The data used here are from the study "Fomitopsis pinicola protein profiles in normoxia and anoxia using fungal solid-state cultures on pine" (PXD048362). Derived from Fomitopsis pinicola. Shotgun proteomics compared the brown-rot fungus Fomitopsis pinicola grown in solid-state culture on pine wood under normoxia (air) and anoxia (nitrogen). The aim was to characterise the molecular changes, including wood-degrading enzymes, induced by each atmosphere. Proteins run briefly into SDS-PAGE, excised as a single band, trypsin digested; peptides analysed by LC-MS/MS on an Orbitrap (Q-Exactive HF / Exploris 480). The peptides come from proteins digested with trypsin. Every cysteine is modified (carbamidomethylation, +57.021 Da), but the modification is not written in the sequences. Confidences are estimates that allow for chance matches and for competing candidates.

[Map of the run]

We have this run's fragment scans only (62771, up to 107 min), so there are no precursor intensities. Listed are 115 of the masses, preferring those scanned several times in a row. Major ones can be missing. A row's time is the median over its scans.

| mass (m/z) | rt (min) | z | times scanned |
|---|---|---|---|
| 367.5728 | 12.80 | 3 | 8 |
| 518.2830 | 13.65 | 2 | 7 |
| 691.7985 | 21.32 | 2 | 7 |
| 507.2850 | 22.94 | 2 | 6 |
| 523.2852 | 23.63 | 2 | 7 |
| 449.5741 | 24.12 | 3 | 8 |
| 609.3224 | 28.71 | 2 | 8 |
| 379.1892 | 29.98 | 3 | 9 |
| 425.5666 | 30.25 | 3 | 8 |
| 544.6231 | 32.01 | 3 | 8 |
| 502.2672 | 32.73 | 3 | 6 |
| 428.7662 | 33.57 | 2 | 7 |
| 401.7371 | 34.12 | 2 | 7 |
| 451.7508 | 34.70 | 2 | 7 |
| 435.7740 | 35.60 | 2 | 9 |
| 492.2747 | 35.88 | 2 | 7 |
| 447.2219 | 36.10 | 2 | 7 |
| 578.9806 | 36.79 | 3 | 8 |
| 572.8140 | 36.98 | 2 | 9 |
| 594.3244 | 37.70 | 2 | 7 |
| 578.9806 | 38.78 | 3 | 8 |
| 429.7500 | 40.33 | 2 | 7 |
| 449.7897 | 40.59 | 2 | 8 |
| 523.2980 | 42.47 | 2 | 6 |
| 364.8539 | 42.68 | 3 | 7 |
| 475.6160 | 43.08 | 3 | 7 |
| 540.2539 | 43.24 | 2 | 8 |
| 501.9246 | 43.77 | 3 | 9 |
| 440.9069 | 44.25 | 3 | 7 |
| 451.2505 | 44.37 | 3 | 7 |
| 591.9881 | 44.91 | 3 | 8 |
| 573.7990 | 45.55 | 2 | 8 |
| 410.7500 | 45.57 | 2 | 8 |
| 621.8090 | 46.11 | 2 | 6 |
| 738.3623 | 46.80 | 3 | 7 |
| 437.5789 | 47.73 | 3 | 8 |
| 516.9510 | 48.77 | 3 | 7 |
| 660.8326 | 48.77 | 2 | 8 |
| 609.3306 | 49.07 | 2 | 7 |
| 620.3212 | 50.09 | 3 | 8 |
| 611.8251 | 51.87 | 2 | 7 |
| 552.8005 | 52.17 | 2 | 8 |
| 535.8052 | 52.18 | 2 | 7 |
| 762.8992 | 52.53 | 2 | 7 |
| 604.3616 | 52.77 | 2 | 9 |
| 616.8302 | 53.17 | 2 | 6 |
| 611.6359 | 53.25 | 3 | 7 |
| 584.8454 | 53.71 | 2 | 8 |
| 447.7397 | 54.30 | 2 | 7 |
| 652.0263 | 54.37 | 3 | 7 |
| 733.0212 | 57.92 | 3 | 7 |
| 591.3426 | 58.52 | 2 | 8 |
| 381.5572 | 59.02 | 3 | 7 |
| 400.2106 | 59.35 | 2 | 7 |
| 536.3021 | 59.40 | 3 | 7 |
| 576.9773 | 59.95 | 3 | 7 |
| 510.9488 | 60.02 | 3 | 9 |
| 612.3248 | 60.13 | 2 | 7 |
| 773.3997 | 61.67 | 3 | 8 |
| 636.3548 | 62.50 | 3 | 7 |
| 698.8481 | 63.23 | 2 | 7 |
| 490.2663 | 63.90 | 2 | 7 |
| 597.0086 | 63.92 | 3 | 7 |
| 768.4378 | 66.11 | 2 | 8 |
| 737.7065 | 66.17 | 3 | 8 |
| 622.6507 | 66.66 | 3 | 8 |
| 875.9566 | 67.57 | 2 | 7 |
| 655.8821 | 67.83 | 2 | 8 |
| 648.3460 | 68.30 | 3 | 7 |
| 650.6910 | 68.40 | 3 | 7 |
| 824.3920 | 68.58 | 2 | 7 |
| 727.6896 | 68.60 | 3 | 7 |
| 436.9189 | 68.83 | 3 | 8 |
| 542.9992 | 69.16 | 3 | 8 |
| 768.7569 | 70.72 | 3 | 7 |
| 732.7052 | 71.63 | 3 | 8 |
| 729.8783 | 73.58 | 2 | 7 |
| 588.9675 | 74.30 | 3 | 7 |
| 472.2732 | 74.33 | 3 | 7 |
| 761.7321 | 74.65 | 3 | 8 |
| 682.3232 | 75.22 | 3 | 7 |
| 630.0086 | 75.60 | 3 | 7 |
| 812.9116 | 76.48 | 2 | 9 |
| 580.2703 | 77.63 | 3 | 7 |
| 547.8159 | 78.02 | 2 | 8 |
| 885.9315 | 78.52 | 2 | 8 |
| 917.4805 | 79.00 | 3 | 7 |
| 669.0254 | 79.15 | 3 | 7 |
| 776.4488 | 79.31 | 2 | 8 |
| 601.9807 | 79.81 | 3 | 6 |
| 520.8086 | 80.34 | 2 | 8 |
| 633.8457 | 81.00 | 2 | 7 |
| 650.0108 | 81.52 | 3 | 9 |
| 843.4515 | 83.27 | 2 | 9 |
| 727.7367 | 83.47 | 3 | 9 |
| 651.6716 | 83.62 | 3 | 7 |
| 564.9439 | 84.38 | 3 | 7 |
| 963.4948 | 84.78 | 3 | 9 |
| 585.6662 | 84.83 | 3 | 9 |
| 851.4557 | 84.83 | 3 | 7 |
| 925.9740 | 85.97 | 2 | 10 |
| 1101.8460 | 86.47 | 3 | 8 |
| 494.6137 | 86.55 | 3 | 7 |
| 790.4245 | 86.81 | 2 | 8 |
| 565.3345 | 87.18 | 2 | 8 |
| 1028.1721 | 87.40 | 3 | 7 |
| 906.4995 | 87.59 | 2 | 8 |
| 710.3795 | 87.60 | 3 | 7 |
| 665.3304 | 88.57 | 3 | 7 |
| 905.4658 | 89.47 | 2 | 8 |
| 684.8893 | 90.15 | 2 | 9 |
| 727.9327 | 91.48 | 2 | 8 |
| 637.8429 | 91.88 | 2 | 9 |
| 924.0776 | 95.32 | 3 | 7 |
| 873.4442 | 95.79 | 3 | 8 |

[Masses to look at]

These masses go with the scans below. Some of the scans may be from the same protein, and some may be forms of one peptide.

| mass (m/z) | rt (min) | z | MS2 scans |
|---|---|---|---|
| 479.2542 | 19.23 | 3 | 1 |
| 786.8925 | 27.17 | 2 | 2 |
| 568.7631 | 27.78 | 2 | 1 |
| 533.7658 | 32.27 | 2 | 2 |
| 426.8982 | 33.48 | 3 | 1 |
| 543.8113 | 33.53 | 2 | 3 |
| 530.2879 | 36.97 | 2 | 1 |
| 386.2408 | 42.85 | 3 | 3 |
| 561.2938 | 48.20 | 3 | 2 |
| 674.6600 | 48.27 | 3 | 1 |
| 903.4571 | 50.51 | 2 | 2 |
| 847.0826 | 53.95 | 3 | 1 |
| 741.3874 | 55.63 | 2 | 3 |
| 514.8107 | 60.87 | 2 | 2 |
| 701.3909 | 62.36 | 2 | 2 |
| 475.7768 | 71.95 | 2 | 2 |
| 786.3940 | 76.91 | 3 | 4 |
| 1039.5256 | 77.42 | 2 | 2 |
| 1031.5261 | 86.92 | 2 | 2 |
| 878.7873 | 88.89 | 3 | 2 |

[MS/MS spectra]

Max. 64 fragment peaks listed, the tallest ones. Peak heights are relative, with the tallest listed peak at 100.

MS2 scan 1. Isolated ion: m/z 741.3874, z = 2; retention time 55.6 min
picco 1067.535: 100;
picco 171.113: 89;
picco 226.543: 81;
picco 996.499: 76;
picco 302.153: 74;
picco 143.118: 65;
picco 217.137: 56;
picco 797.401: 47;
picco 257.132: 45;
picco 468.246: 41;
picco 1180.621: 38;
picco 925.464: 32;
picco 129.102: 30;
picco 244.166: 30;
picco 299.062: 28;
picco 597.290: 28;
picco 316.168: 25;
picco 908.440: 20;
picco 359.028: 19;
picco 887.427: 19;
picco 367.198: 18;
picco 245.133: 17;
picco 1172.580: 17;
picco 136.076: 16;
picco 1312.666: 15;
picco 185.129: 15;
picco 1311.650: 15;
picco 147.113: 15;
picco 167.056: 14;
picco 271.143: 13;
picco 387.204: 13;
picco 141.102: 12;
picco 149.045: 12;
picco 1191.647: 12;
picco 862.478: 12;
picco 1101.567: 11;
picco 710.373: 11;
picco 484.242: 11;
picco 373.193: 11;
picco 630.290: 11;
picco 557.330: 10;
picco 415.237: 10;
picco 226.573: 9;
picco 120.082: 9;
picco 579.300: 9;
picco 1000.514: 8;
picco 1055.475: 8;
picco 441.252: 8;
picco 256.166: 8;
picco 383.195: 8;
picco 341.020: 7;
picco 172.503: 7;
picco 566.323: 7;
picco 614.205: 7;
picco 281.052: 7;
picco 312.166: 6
Top hit: AVMLAAQSIETGYK, probability 99%
From: acetyl-CoA C-acetyltransferase (FOMPIDRAFT_1025840, S8DPX5, Fomitopsis schrenkii)
Peaks accounted for:
147.113 y1
367.198 y3
468.246 y4
597.290 y5
710.373 y6
797.401 y7
925.464 y8
996.499 y9
1067.535 y10
1180.621 y11
1311.650 y12
171.113 b2
302.153 b3
415.237 b4
129.102 y1-H2O
908.440 y8-NH3
143.118 a2
185.129 internal-LA
217.137 internal-ML-CO
245.133 internal-ML
256.166 internal-LAA
271.143 internal-AAQ
316.168 internal-MLA
387.204 internal-MLAA
136.076 immonium Y

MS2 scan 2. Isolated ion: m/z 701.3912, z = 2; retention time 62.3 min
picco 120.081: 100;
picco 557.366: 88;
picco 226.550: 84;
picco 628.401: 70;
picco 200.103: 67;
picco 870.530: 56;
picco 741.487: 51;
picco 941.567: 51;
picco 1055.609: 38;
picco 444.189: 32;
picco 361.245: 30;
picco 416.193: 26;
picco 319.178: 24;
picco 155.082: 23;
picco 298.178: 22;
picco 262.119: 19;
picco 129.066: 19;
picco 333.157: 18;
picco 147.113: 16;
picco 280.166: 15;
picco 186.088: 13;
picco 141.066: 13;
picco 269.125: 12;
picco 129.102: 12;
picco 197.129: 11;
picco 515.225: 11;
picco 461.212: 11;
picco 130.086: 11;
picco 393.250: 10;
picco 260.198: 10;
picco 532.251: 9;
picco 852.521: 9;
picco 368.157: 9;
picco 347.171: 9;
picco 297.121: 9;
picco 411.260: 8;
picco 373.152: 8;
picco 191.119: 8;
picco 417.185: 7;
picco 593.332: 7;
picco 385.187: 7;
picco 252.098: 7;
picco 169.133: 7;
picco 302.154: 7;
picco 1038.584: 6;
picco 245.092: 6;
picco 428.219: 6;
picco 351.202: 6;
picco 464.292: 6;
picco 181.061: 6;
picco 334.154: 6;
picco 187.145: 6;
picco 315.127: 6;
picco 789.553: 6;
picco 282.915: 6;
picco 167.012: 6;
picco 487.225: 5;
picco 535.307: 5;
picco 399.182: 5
Top hit: AGAFNAEIAPVTIK, probability 99%
From: acetyl-CoA C-acetyltransferase (FOMPIDRAFT_1025840, S8DPX5, Fomitopsis schrenkii)
Peaks accounted for:
147.113 y1
260.198 y2
361.245 y3
557.366 y5
628.401 y6
741.487 y7
870.530 y8
941.567 y9
1055.609 y10
129.066 b2
200.103 b3
347.171 b4
461.212 b5
532.251 b6
129.102 y1-H2O
130.086 y1-NH3
852.521 y8-H2O
1038.584 y10-NH3
593.332 y11-NH3^2+
444.189 b5-NH3
515.225 b6-NH3
319.178 a4
169.133 internal-PV-CO
186.088 internal-NA
197.129 internal-PV
262.119 internal-FN
280.166 internal-PVT-H2O
297.121 internal-NAE-H2O
298.178 internal-PVT
315.127 internal-NAE
333.157 internal-AFN
411.260 internal-PVTI
120.081 immonium F

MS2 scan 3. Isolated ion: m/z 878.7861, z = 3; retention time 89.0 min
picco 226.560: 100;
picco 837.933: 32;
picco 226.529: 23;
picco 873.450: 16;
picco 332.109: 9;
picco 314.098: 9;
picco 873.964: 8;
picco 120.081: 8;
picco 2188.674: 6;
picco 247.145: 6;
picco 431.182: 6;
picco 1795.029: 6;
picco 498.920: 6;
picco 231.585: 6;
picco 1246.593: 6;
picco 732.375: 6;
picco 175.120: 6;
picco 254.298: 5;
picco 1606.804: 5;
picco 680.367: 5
Top hit: ESDVVFVLAPGGPSTYHVVSEGFLK, probability 90%
From: Glyoxylate reductase (FOMPIDRAFT_48306, S8DSH8, Fomitopsis schrenkii)
Peaks accounted for:
680.367 y6
732.375 y13^2+
837.933 y16^2+
873.450 y17^2+
332.109 b3
431.182 b4
314.098 b3-H2O
120.081 immonium F

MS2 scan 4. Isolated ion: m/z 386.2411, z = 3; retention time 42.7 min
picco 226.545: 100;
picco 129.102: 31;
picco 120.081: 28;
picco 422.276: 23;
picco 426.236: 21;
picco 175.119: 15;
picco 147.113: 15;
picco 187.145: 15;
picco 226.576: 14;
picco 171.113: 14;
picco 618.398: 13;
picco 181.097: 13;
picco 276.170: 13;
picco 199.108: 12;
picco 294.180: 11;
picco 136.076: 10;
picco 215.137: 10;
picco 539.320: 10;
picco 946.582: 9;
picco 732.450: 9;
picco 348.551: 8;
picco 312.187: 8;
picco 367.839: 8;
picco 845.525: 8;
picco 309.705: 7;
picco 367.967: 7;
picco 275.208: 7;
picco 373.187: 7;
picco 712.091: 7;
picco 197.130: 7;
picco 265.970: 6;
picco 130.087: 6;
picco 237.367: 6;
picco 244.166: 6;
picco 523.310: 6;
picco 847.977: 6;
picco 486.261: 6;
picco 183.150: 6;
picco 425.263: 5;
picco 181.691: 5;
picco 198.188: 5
Top hit: IPTLNPVFKK, probability 99%
From: acetyl-CoA C-acetyltransferase (FOMPIDRAFT_1025840, S8DPX5, Fomitopsis schrenkii)
Peaks accounted for:
147.113 y1
275.208 y2
422.276 y3
618.398 y5
309.705 y5^2+
845.525 y7
946.582 y8
539.320 b5
129.102 y1-H2O
130.087 y1-NH3
294.180 b3-H2O
183.150 a2
426.236 internal-PTLN
120.081 immonium F

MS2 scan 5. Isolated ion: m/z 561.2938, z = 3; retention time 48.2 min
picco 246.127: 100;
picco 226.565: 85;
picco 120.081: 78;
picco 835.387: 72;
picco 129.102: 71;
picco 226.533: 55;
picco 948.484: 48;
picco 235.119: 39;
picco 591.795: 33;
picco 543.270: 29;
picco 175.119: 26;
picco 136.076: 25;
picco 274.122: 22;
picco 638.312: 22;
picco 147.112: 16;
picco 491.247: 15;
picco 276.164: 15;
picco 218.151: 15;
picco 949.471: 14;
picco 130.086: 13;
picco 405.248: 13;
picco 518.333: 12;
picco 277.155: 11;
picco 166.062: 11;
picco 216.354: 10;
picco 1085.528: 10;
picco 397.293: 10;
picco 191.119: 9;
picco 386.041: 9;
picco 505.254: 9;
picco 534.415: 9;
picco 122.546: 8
Top hit: CIILPHIGSATNETR, probability 99%
From: Glyoxylate reductase (FOMPIDRAFT_48306, S8DSH8, Fomitopsis schrenkii)
Peaks accounted for:
175.119 y1
276.164 y2
835.387 y8
948.484 y9
1085.528 y10
543.270 y10^2+
591.795 y11^2+
274.122 b2
246.127 a2

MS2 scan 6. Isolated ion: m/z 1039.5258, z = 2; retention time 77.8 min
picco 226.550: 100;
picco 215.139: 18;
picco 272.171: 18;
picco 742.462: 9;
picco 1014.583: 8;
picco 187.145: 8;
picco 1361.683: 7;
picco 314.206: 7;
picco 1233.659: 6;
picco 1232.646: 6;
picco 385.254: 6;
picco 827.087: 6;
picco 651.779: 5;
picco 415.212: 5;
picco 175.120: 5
Top hit: TIVAAGGM[Oxidation]ESMSNAPFLLPR, probability 90%
From: acetyl-CoA C-acetyltransferase (FOMPIDRAFT_1025840, S8DPX5, Fomitopsis schrenkii)
Peaks accounted for:
175.120 y1
272.171 y2
385.254 y3
742.462 y6
1014.583 y9
1232.646 y11
1361.683 y12
215.139 b2
314.206 b3
187.145 a2
1233.659 y11 13C

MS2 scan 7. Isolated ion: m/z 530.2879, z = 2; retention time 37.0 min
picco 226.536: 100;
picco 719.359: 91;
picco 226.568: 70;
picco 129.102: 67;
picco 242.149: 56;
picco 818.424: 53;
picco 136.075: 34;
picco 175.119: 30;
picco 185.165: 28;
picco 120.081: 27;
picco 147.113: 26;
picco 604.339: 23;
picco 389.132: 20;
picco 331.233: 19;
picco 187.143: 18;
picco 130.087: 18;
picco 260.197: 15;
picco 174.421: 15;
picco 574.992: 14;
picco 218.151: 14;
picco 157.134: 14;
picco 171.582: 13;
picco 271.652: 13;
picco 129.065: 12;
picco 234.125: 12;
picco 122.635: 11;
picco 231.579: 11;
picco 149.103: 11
Top hit: GALVDSDALAK, probability 99%
From: Glyoxylate reductase (FOMPIDRAFT_48306, S8DSH8, Fomitopsis schrenkii)
Peaks accounted for:
147.113 y1
218.151 y2
331.233 y3
604.339 y6
719.359 y7
818.424 y8
129.065 b2
242.149 b3
129.102 y1-H2O
130.087 y1-NH3
389.132 internal-DSDA

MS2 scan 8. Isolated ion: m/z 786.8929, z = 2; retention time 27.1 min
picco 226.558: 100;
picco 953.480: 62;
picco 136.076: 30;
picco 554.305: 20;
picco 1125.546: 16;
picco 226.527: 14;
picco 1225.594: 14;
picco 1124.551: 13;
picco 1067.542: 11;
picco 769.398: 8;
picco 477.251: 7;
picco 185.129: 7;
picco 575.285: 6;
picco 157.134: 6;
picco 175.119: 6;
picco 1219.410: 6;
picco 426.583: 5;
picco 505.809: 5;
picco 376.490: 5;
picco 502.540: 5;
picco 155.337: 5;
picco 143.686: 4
Top hit: ALYTGNPSSQPNPAR, probability 99%
From: Glyoxylate reductase (FOMPIDRAFT_48306, S8DSH8, Fomitopsis schrenkii)
Peaks accounted for:
175.119 y1
554.305 y5
769.398 y7
953.480 y9
477.251 y9^2+
1067.542 y10
1124.551 y11
1225.594 y12
185.129 b2
157.134 a2
136.076 immonium Y
1125.546 y11 13C

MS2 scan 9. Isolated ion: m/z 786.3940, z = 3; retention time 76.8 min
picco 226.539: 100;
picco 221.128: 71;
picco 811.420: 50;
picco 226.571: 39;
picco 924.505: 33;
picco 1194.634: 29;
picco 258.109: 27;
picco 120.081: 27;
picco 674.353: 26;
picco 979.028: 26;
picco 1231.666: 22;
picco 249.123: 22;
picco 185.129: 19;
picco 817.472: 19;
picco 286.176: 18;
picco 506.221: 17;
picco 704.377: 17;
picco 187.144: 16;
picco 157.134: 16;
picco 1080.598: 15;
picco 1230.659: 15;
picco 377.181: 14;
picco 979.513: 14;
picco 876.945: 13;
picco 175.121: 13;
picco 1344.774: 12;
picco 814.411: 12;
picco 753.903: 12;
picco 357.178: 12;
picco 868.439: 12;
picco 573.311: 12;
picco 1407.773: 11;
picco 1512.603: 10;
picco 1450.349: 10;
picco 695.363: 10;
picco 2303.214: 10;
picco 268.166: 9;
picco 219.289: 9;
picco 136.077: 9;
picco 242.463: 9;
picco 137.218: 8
Top hit: TFQEVMDVNVNGVLHTAQAAGR, probability 99%
From: NAD-binding protein (FOMPIDRAFT_49935, S8DLU8, Fomitopsis schrenkii)
Peaks accounted for:
175.121 y1
573.311 y6
674.353 y7
811.420 y8
924.505 y9
1080.598 y11
1194.634 y12
1407.773 y14
704.377 y14^2+
753.903 y15^2+
876.945 y17^2+
249.123 b2
377.181 b3
506.221 b4
695.363 y14-H2O^2+
868.439 y17-NH3^2+
221.128 a2
258.109 internal-QE
357.178 internal-QEV
120.081 immonium F

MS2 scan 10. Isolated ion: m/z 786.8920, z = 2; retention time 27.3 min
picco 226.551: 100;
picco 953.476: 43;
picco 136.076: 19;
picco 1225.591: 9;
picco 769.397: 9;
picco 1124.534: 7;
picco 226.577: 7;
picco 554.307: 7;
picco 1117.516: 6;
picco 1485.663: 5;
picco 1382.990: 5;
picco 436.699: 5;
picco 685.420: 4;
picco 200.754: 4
The same precursor as scan 8 and at about the same time. The peaks in common include scan 8's y5, y7, y9, y11 and y12.
Top hit: ALYTGNPSSQPNPAR, probability 90%
From: Glyoxylate reductase (FOMPIDRAFT_48306, S8DSH8, Fomitopsis schrenkii)
Peaks accounted for:
554.307 y5
769.397 y7
953.476 y9
1124.534 y11
1225.591 y12
136.076 immonium Y

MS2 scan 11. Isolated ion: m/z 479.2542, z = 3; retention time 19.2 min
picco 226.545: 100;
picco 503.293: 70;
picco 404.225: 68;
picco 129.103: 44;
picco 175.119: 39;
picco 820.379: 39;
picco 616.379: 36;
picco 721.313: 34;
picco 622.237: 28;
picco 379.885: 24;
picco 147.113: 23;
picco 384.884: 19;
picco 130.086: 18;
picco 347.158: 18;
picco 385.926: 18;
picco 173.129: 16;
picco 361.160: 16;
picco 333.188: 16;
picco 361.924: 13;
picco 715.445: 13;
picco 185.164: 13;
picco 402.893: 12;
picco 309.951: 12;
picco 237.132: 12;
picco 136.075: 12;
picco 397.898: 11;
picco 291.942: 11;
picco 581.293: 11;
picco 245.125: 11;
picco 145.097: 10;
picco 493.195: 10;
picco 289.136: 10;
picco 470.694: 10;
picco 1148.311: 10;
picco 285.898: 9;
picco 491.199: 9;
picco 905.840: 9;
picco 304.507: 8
Top hit: MSHHEVVIVAASR, probability 99%
From: acetyl-CoA C-acetyltransferase (FOMPIDRAFT_1025840, S8DPX5, Fomitopsis schrenkii)
Peaks accounted for:
175.119 y1
333.188 y3
404.225 y4
503.293 y5
616.379 y6
715.445 y7
493.195 b4
622.237 b5
721.313 b6
361.160 b6^2+
820.379 b7
245.125 y2-NH3
491.199 internal-SHHE

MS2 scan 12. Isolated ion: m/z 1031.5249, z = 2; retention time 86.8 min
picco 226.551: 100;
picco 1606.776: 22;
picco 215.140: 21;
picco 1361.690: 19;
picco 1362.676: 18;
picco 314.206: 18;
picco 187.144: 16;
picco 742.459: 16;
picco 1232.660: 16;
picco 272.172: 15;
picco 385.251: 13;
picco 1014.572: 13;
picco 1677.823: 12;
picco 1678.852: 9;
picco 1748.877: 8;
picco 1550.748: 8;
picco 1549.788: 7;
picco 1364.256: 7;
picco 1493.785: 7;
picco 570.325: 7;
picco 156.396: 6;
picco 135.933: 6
Compared with scan 6, the neutral mass is about 16.00 Da lighter. Shared peaks include that scan's b2, b3, y2, y6, y9, y11 and y12.
Top hit: TIVAAGGMESMSNAPFLLPR, probability 99%
From: acetyl-CoA C-acetyltransferase (FOMPIDRAFT_1025840, S8DPX5, Fomitopsis schrenkii)
Peaks accounted for:
272.172 y2
742.459 y6
1014.572 y9
1232.660 y11
1361.690 y12
1606.776 y15
1748.877 y17
215.140 b2
314.206 b3
385.251 b4
570.325 b7
1677.823 b17
187.144 a2

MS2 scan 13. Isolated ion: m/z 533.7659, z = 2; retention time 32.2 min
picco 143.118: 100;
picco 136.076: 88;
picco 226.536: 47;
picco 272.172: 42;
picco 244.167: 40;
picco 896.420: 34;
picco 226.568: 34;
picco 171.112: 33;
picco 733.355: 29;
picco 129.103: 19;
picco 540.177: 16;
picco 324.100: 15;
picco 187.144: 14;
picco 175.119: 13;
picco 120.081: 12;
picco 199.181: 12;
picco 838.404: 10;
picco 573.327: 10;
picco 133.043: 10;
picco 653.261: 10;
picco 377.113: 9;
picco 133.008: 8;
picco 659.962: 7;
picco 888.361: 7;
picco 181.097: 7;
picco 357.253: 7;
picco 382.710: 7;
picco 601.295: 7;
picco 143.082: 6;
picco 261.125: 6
Top hit: AVYCTDIPK, probability 75% or AVYCTDLPK, probability 25%
From: NAD-binding protein (FOMPIDRAFT_49935, S8DLU8, Fomitopsis schrenkii)
Fragments explained for the leading candidate:
244.167 y2
357.253 y3
573.327 y5
733.355 y6
896.420 y7
171.112 b2
129.103 y1-H2O
143.118 a2
324.100 internal-YC
377.113 internal-CTD
540.177 internal-YCTD
133.043 immonium C(cam)
136.076 immonium Y

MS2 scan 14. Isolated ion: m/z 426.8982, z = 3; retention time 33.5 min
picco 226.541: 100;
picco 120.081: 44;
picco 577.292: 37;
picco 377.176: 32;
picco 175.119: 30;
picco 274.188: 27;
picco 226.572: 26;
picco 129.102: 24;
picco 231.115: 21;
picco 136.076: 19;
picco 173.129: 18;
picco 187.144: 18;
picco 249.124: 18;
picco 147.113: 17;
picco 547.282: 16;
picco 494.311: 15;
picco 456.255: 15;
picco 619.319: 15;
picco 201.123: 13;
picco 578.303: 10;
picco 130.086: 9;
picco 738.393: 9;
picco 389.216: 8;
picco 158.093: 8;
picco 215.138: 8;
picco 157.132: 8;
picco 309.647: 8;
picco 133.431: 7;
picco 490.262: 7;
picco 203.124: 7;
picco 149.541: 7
Top hit: GRLEYISADVR, probability 99%
From: NAD-binding protein (FOMPIDRAFT_49935, S8DLU8, Fomitopsis schrenkii)
Peaks accounted for:
175.119 y1
274.188 y2
389.216 y3
547.282 y5
456.255 b4
619.319 b5
158.093 y1-NH3
136.076 immonium Y

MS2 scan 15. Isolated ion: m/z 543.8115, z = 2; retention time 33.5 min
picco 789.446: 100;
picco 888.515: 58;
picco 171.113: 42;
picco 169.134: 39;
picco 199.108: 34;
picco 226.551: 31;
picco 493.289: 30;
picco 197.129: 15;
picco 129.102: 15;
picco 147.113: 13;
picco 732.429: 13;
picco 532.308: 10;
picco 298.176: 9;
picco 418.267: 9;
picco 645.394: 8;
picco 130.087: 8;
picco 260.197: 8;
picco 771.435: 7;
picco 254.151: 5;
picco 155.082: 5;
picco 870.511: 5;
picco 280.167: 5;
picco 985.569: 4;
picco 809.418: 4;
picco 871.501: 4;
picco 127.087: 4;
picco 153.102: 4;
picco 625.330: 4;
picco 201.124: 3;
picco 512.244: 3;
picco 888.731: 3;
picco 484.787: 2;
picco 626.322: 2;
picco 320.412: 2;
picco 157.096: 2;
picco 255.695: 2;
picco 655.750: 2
Top hit: TPVGSLNGTLK, probability 99%
From: acetyl-CoA C-acetyltransferase (FOMPIDRAFT_1025840, S8DPX5, Fomitopsis schrenkii)
Peaks accounted for:
147.113 y1
260.197 y2
418.267 y4
532.308 y5
645.394 y6
732.429 y7
789.446 y8
888.515 y9
985.569 y10
493.289 y10^2+
199.108 b2
298.176 b3
129.102 y1-H2O
130.087 y1-NH3
771.435 y8-H2O
870.511 y9-H2O
280.167 b3-H2O
809.418 b9-H2O
171.113 a2
157.096 internal-VG
169.134 internal-PV-CO
197.129 internal-PV
201.124 internal-SL
254.151 internal-PVG

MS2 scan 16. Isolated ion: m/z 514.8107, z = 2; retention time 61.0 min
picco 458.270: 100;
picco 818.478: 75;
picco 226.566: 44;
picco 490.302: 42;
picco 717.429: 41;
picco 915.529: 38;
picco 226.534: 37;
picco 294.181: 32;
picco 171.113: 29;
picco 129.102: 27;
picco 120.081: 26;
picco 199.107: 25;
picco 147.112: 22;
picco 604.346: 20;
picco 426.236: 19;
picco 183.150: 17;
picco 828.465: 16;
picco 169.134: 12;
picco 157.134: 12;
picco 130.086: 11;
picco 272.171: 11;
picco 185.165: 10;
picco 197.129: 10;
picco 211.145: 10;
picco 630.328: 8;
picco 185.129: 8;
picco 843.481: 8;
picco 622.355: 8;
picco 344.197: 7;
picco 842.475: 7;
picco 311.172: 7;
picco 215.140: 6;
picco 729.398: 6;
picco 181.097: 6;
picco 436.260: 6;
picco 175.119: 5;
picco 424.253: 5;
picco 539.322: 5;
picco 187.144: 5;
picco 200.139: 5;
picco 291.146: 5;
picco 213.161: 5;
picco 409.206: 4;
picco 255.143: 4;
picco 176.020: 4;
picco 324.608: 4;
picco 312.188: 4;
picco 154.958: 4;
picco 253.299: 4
Compared with scan 4, this peptide measures about 128.09 Da lighter. The peaks in common include that scan's b5 and y1. Moved by the same mass: scan 4's y3 to 294.181 (y2 here), y5 to 490.302 (y4 here), y7 to 717.429 (y6 here), y8 to 818.478 (y7 here).
Top hit: IPTLNPVFK, probability 99%
From: acetyl-CoA C-acetyltransferase (FOMPIDRAFT_1025840, S8DPX5, Fomitopsis schrenkii)
Peaks accounted for:
147.112 y1
294.181 y2
490.302 y4
604.346 y5
717.429 y6
818.478 y7
915.529 y8
458.270 y8^2+
211.145 b2
312.188 b3
539.322 b5
129.102 y1-H2O
130.086 y1-NH3
183.150 a2
169.134 internal-PV-CO
171.113 internal-PT-CO
181.097 internal-PT-H2O
187.144 internal-TL-CO
197.129 internal-PV
199.107 internal-PT
215.140 internal-TL
311.172 internal-NPV
344.197 internal-PVF
424.253 internal-LNPV
426.236 internal-PTLN
622.355 internal-PTLNPV
120.081 immonium F

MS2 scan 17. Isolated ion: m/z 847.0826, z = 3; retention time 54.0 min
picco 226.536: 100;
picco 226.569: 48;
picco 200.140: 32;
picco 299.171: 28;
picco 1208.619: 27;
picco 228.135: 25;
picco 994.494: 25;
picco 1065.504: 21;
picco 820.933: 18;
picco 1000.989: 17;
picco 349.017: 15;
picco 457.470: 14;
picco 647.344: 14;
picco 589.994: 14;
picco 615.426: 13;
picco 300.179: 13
Top hit: QVALGAGMSSGSDAVTINKVCASGMK, probability 60%
From: acetyl-CoA C-acetyltransferase (FOMPIDRAFT_1025840, S8DPX5, Fomitopsis schrenkii), if the peptide is right
Peaks accounted for:
994.494 y9
1208.619 y11
228.135 b2
299.171 b3
200.140 a2

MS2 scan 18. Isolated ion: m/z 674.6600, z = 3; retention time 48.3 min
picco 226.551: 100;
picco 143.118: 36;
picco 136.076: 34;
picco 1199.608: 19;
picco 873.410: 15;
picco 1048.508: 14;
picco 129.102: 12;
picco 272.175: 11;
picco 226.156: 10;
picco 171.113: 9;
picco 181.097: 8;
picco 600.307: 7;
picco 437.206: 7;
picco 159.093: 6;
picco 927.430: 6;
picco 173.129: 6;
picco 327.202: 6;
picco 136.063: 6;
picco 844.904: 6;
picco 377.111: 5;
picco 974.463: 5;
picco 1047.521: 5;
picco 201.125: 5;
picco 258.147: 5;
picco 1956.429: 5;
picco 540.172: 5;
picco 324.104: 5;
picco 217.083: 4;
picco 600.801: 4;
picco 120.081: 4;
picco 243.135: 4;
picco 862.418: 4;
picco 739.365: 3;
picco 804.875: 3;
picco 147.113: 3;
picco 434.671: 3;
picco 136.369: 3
Top hit: AVYCTDIPKTPGEEWQK, probability 90%
From: NAD-binding protein (FOMPIDRAFT_49935, S8DLU8, Fomitopsis schrenkii)
Peaks accounted for:
147.113 y1
873.410 y7
437.206 y7^2+
974.463 y8
1199.608 y10
600.307 y10^2+
844.904 y14^2+
171.113 b2
1048.508 b9
129.102 y1-H2O
258.147 y2-NH3
143.118 a2
217.083 internal-TD
226.156 internal-PK
324.104 internal-YC
327.202 internal-PKT
377.111 internal-CTD
136.076 immonium Y
159.093 immonium W

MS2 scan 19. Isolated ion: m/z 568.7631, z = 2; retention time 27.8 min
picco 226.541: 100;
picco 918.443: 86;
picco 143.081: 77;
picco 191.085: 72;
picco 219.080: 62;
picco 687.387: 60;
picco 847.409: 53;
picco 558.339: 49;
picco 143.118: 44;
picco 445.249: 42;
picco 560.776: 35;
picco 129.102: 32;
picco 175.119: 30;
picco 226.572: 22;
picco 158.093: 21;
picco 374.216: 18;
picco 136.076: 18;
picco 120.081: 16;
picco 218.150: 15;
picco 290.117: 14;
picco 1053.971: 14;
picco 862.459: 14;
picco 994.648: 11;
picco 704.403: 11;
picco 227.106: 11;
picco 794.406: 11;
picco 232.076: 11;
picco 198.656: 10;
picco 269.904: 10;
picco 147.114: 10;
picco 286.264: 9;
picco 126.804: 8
Top hit: SMACELAAQR, probability 99%
From: NAD-binding protein (FOMPIDRAFT_49935, S8DLU8, Fomitopsis schrenkii)
Peaks accounted for:
175.119 y1
374.216 y3
445.249 y4
558.339 y5
687.387 y6
847.409 y7
918.443 y8
219.080 b2
290.117 b3
158.093 y1-NH3
191.085 a2
143.081 internal-AA
232.076 internal-AC

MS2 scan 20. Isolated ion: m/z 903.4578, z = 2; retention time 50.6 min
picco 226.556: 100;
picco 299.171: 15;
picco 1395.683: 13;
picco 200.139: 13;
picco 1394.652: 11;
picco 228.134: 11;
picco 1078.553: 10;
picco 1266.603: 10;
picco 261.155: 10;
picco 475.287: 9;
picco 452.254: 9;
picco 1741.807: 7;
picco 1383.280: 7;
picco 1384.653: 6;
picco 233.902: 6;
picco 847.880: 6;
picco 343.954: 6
Top hit: QVALGAGMSSGSDAVTINK, probability 90%
From: acetyl-CoA C-acetyltransferase (FOMPIDRAFT_1025840, S8DPX5, Fomitopsis schrenkii)
Peaks accounted for:
261.155 y2
475.287 y4
1266.603 y13
1394.652 y15
228.134 b2
299.171 b3
452.254 b5-NH3
200.139 a2

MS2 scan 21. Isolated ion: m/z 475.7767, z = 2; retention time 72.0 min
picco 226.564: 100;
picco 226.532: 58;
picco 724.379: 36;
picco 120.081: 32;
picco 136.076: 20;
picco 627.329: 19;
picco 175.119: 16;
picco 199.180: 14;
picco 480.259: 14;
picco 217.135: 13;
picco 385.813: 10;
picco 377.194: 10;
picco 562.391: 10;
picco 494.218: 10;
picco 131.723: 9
Top hit: LLPFGFTR, probability 99%
From: Glyoxylate reductase (FOMPIDRAFT_48306, S8DSH8, Fomitopsis schrenkii)
Peaks accounted for:
175.119 y1
480.259 y4
627.329 y5
724.379 y6
199.180 a2
120.081 immonium F

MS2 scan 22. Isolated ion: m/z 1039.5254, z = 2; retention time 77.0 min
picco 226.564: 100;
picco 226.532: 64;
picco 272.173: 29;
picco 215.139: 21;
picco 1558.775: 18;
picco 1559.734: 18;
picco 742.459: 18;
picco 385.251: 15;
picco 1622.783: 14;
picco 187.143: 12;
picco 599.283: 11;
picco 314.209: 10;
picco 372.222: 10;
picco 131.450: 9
Top hit: TIVAAGGMESM[Oxidation]SNAPFLLPR, probability 45% or TIVAAGGM[Oxidation]ESMSNAPFLLPR, probability 40%
From: acetyl-CoA C-acetyltransferase (FOMPIDRAFT_1025840, S8DPX5, Fomitopsis schrenkii)
Fragments explained for the leading candidate:
272.173 y2
742.459 y6
1622.783 y15
215.139 b2
314.209 b3
385.251 b4
1558.775 y15-CH4SO
187.143 a2

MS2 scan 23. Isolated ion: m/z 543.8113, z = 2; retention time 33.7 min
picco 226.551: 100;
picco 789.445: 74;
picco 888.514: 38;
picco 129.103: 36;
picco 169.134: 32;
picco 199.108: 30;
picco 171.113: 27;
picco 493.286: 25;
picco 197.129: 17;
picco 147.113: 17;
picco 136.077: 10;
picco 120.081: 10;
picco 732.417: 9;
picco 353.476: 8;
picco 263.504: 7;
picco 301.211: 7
The same precursor as scan 15 and at about the same time. The peaks in common include scan 15's b2, y1, y7, y8, y9 and y10^2+.
Top hit: TPVGSLNGTLK, probability 99%
From: acetyl-CoA C-acetyltransferase (FOMPIDRAFT_1025840, S8DPX5, Fomitopsis schrenkii)
Peaks accounted for:
147.113 y1
732.417 y7
789.445 y8
888.514 y9
493.286 y10^2+
199.108 b2
129.103 y1-H2O
171.113 a2
169.134 internal-PV-CO
197.129 internal-PV

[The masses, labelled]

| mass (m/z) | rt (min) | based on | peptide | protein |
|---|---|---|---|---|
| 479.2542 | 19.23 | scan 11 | MSHHEVVIVAASR | acetyl-CoA C-acetyltransferase (S8DPX5) |
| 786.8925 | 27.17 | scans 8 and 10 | ALYTGNPSSQPNPAR | Glyoxylate reductase (S8DSH8) |
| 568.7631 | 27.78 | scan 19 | SMACELAAQR | NAD-binding protein (S8DLU8) |
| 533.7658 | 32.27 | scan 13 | AVYCTDIPK (I or L uncertain) | NAD-binding protein (S8DLU8) |
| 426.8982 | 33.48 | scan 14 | GRLEYISADVR | NAD-binding protein (S8DLU8) |
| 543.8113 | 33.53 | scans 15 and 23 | TPVGSLNGTLK | acetyl-CoA C-acetyltransferase (S8DPX5) |
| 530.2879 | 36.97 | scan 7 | GALVDSDALAK | Glyoxylate reductase (S8DSH8) |
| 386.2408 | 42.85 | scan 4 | IPTLNPVFKK | acetyl-CoA C-acetyltransferase (S8DPX5) |
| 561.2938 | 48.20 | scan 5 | CIILPHIGSATNETR | Glyoxylate reductase (S8DSH8) |
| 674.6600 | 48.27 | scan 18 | AVYCTDIPKTPGEEWQK | NAD-binding protein (S8DLU8) |
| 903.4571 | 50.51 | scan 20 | QVALGAGMSSGSDAVTINK | acetyl-CoA C-acetyltransferase (S8DPX5) |
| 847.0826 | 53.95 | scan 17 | QVALGAGMSSGSDAVTINKVCASGMK (uncertain) | acetyl-CoA C-acetyltransferase (S8DPX5), if the peptide is right |
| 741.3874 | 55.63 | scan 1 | AVMLAAQSIETGYK | acetyl-CoA C-acetyltransferase (S8DPX5) |
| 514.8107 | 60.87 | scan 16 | IPTLNPVFK | acetyl-CoA C-acetyltransferase (S8DPX5) |
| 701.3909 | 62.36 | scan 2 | AGAFNAEIAPVTIK | acetyl-CoA C-acetyltransferase (S8DPX5) |
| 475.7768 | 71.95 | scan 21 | LLPFGFTR | Glyoxylate reductase (S8DSH8) |
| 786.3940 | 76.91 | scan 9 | TFQEVMDVNVNGVLHTAQAAGR | NAD-binding protein (S8DLU8) |
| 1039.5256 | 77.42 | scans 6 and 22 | TIVAAGGM[Oxidation]ESMSNAPFLLPR | acetyl-CoA C-acetyltransferase (S8DPX5) |
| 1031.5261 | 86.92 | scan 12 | TIVAAGGMESMSNAPFLLPR | acetyl-CoA C-acetyltransferase (S8DPX5) |
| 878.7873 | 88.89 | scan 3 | ESDVVFVLAPGGPSTYHVVSEGFLK | Glyoxylate reductase (S8DSH8) |

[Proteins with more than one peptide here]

- Scans 1, 2, 4, 6, 11, 12, 15, 16, 20, 22 and 23: 8 peptides of acetyl-CoA C-acetyltransferase (FOMPIDRAFT_1025840, S8DPX5, Fomitopsis schrenkii). These scans cover residues 27-50, 96-114, 122-155, 218-231 and 253-262 of its 415 residues. Scan 17 may belong here too.
- Scans 3, 5, 7, 8, 10 and 21: 5 peptides of Glyoxylate reductase (FOMPIDRAFT_48306, S8DSH8, Fomitopsis schrenkii). These scans cover residues 168-190, 217-241, 255-265 and 298-312 of its 340 residues.
- Scans 9, 13, 14, 18 and 19: 5 peptides of NAD-binding protein (FOMPIDRAFT_49935, S8DLU8, Fomitopsis schrenkii). These scans cover residues 107-123, 135-145, 187-208 and 252-261 of its 335 residues.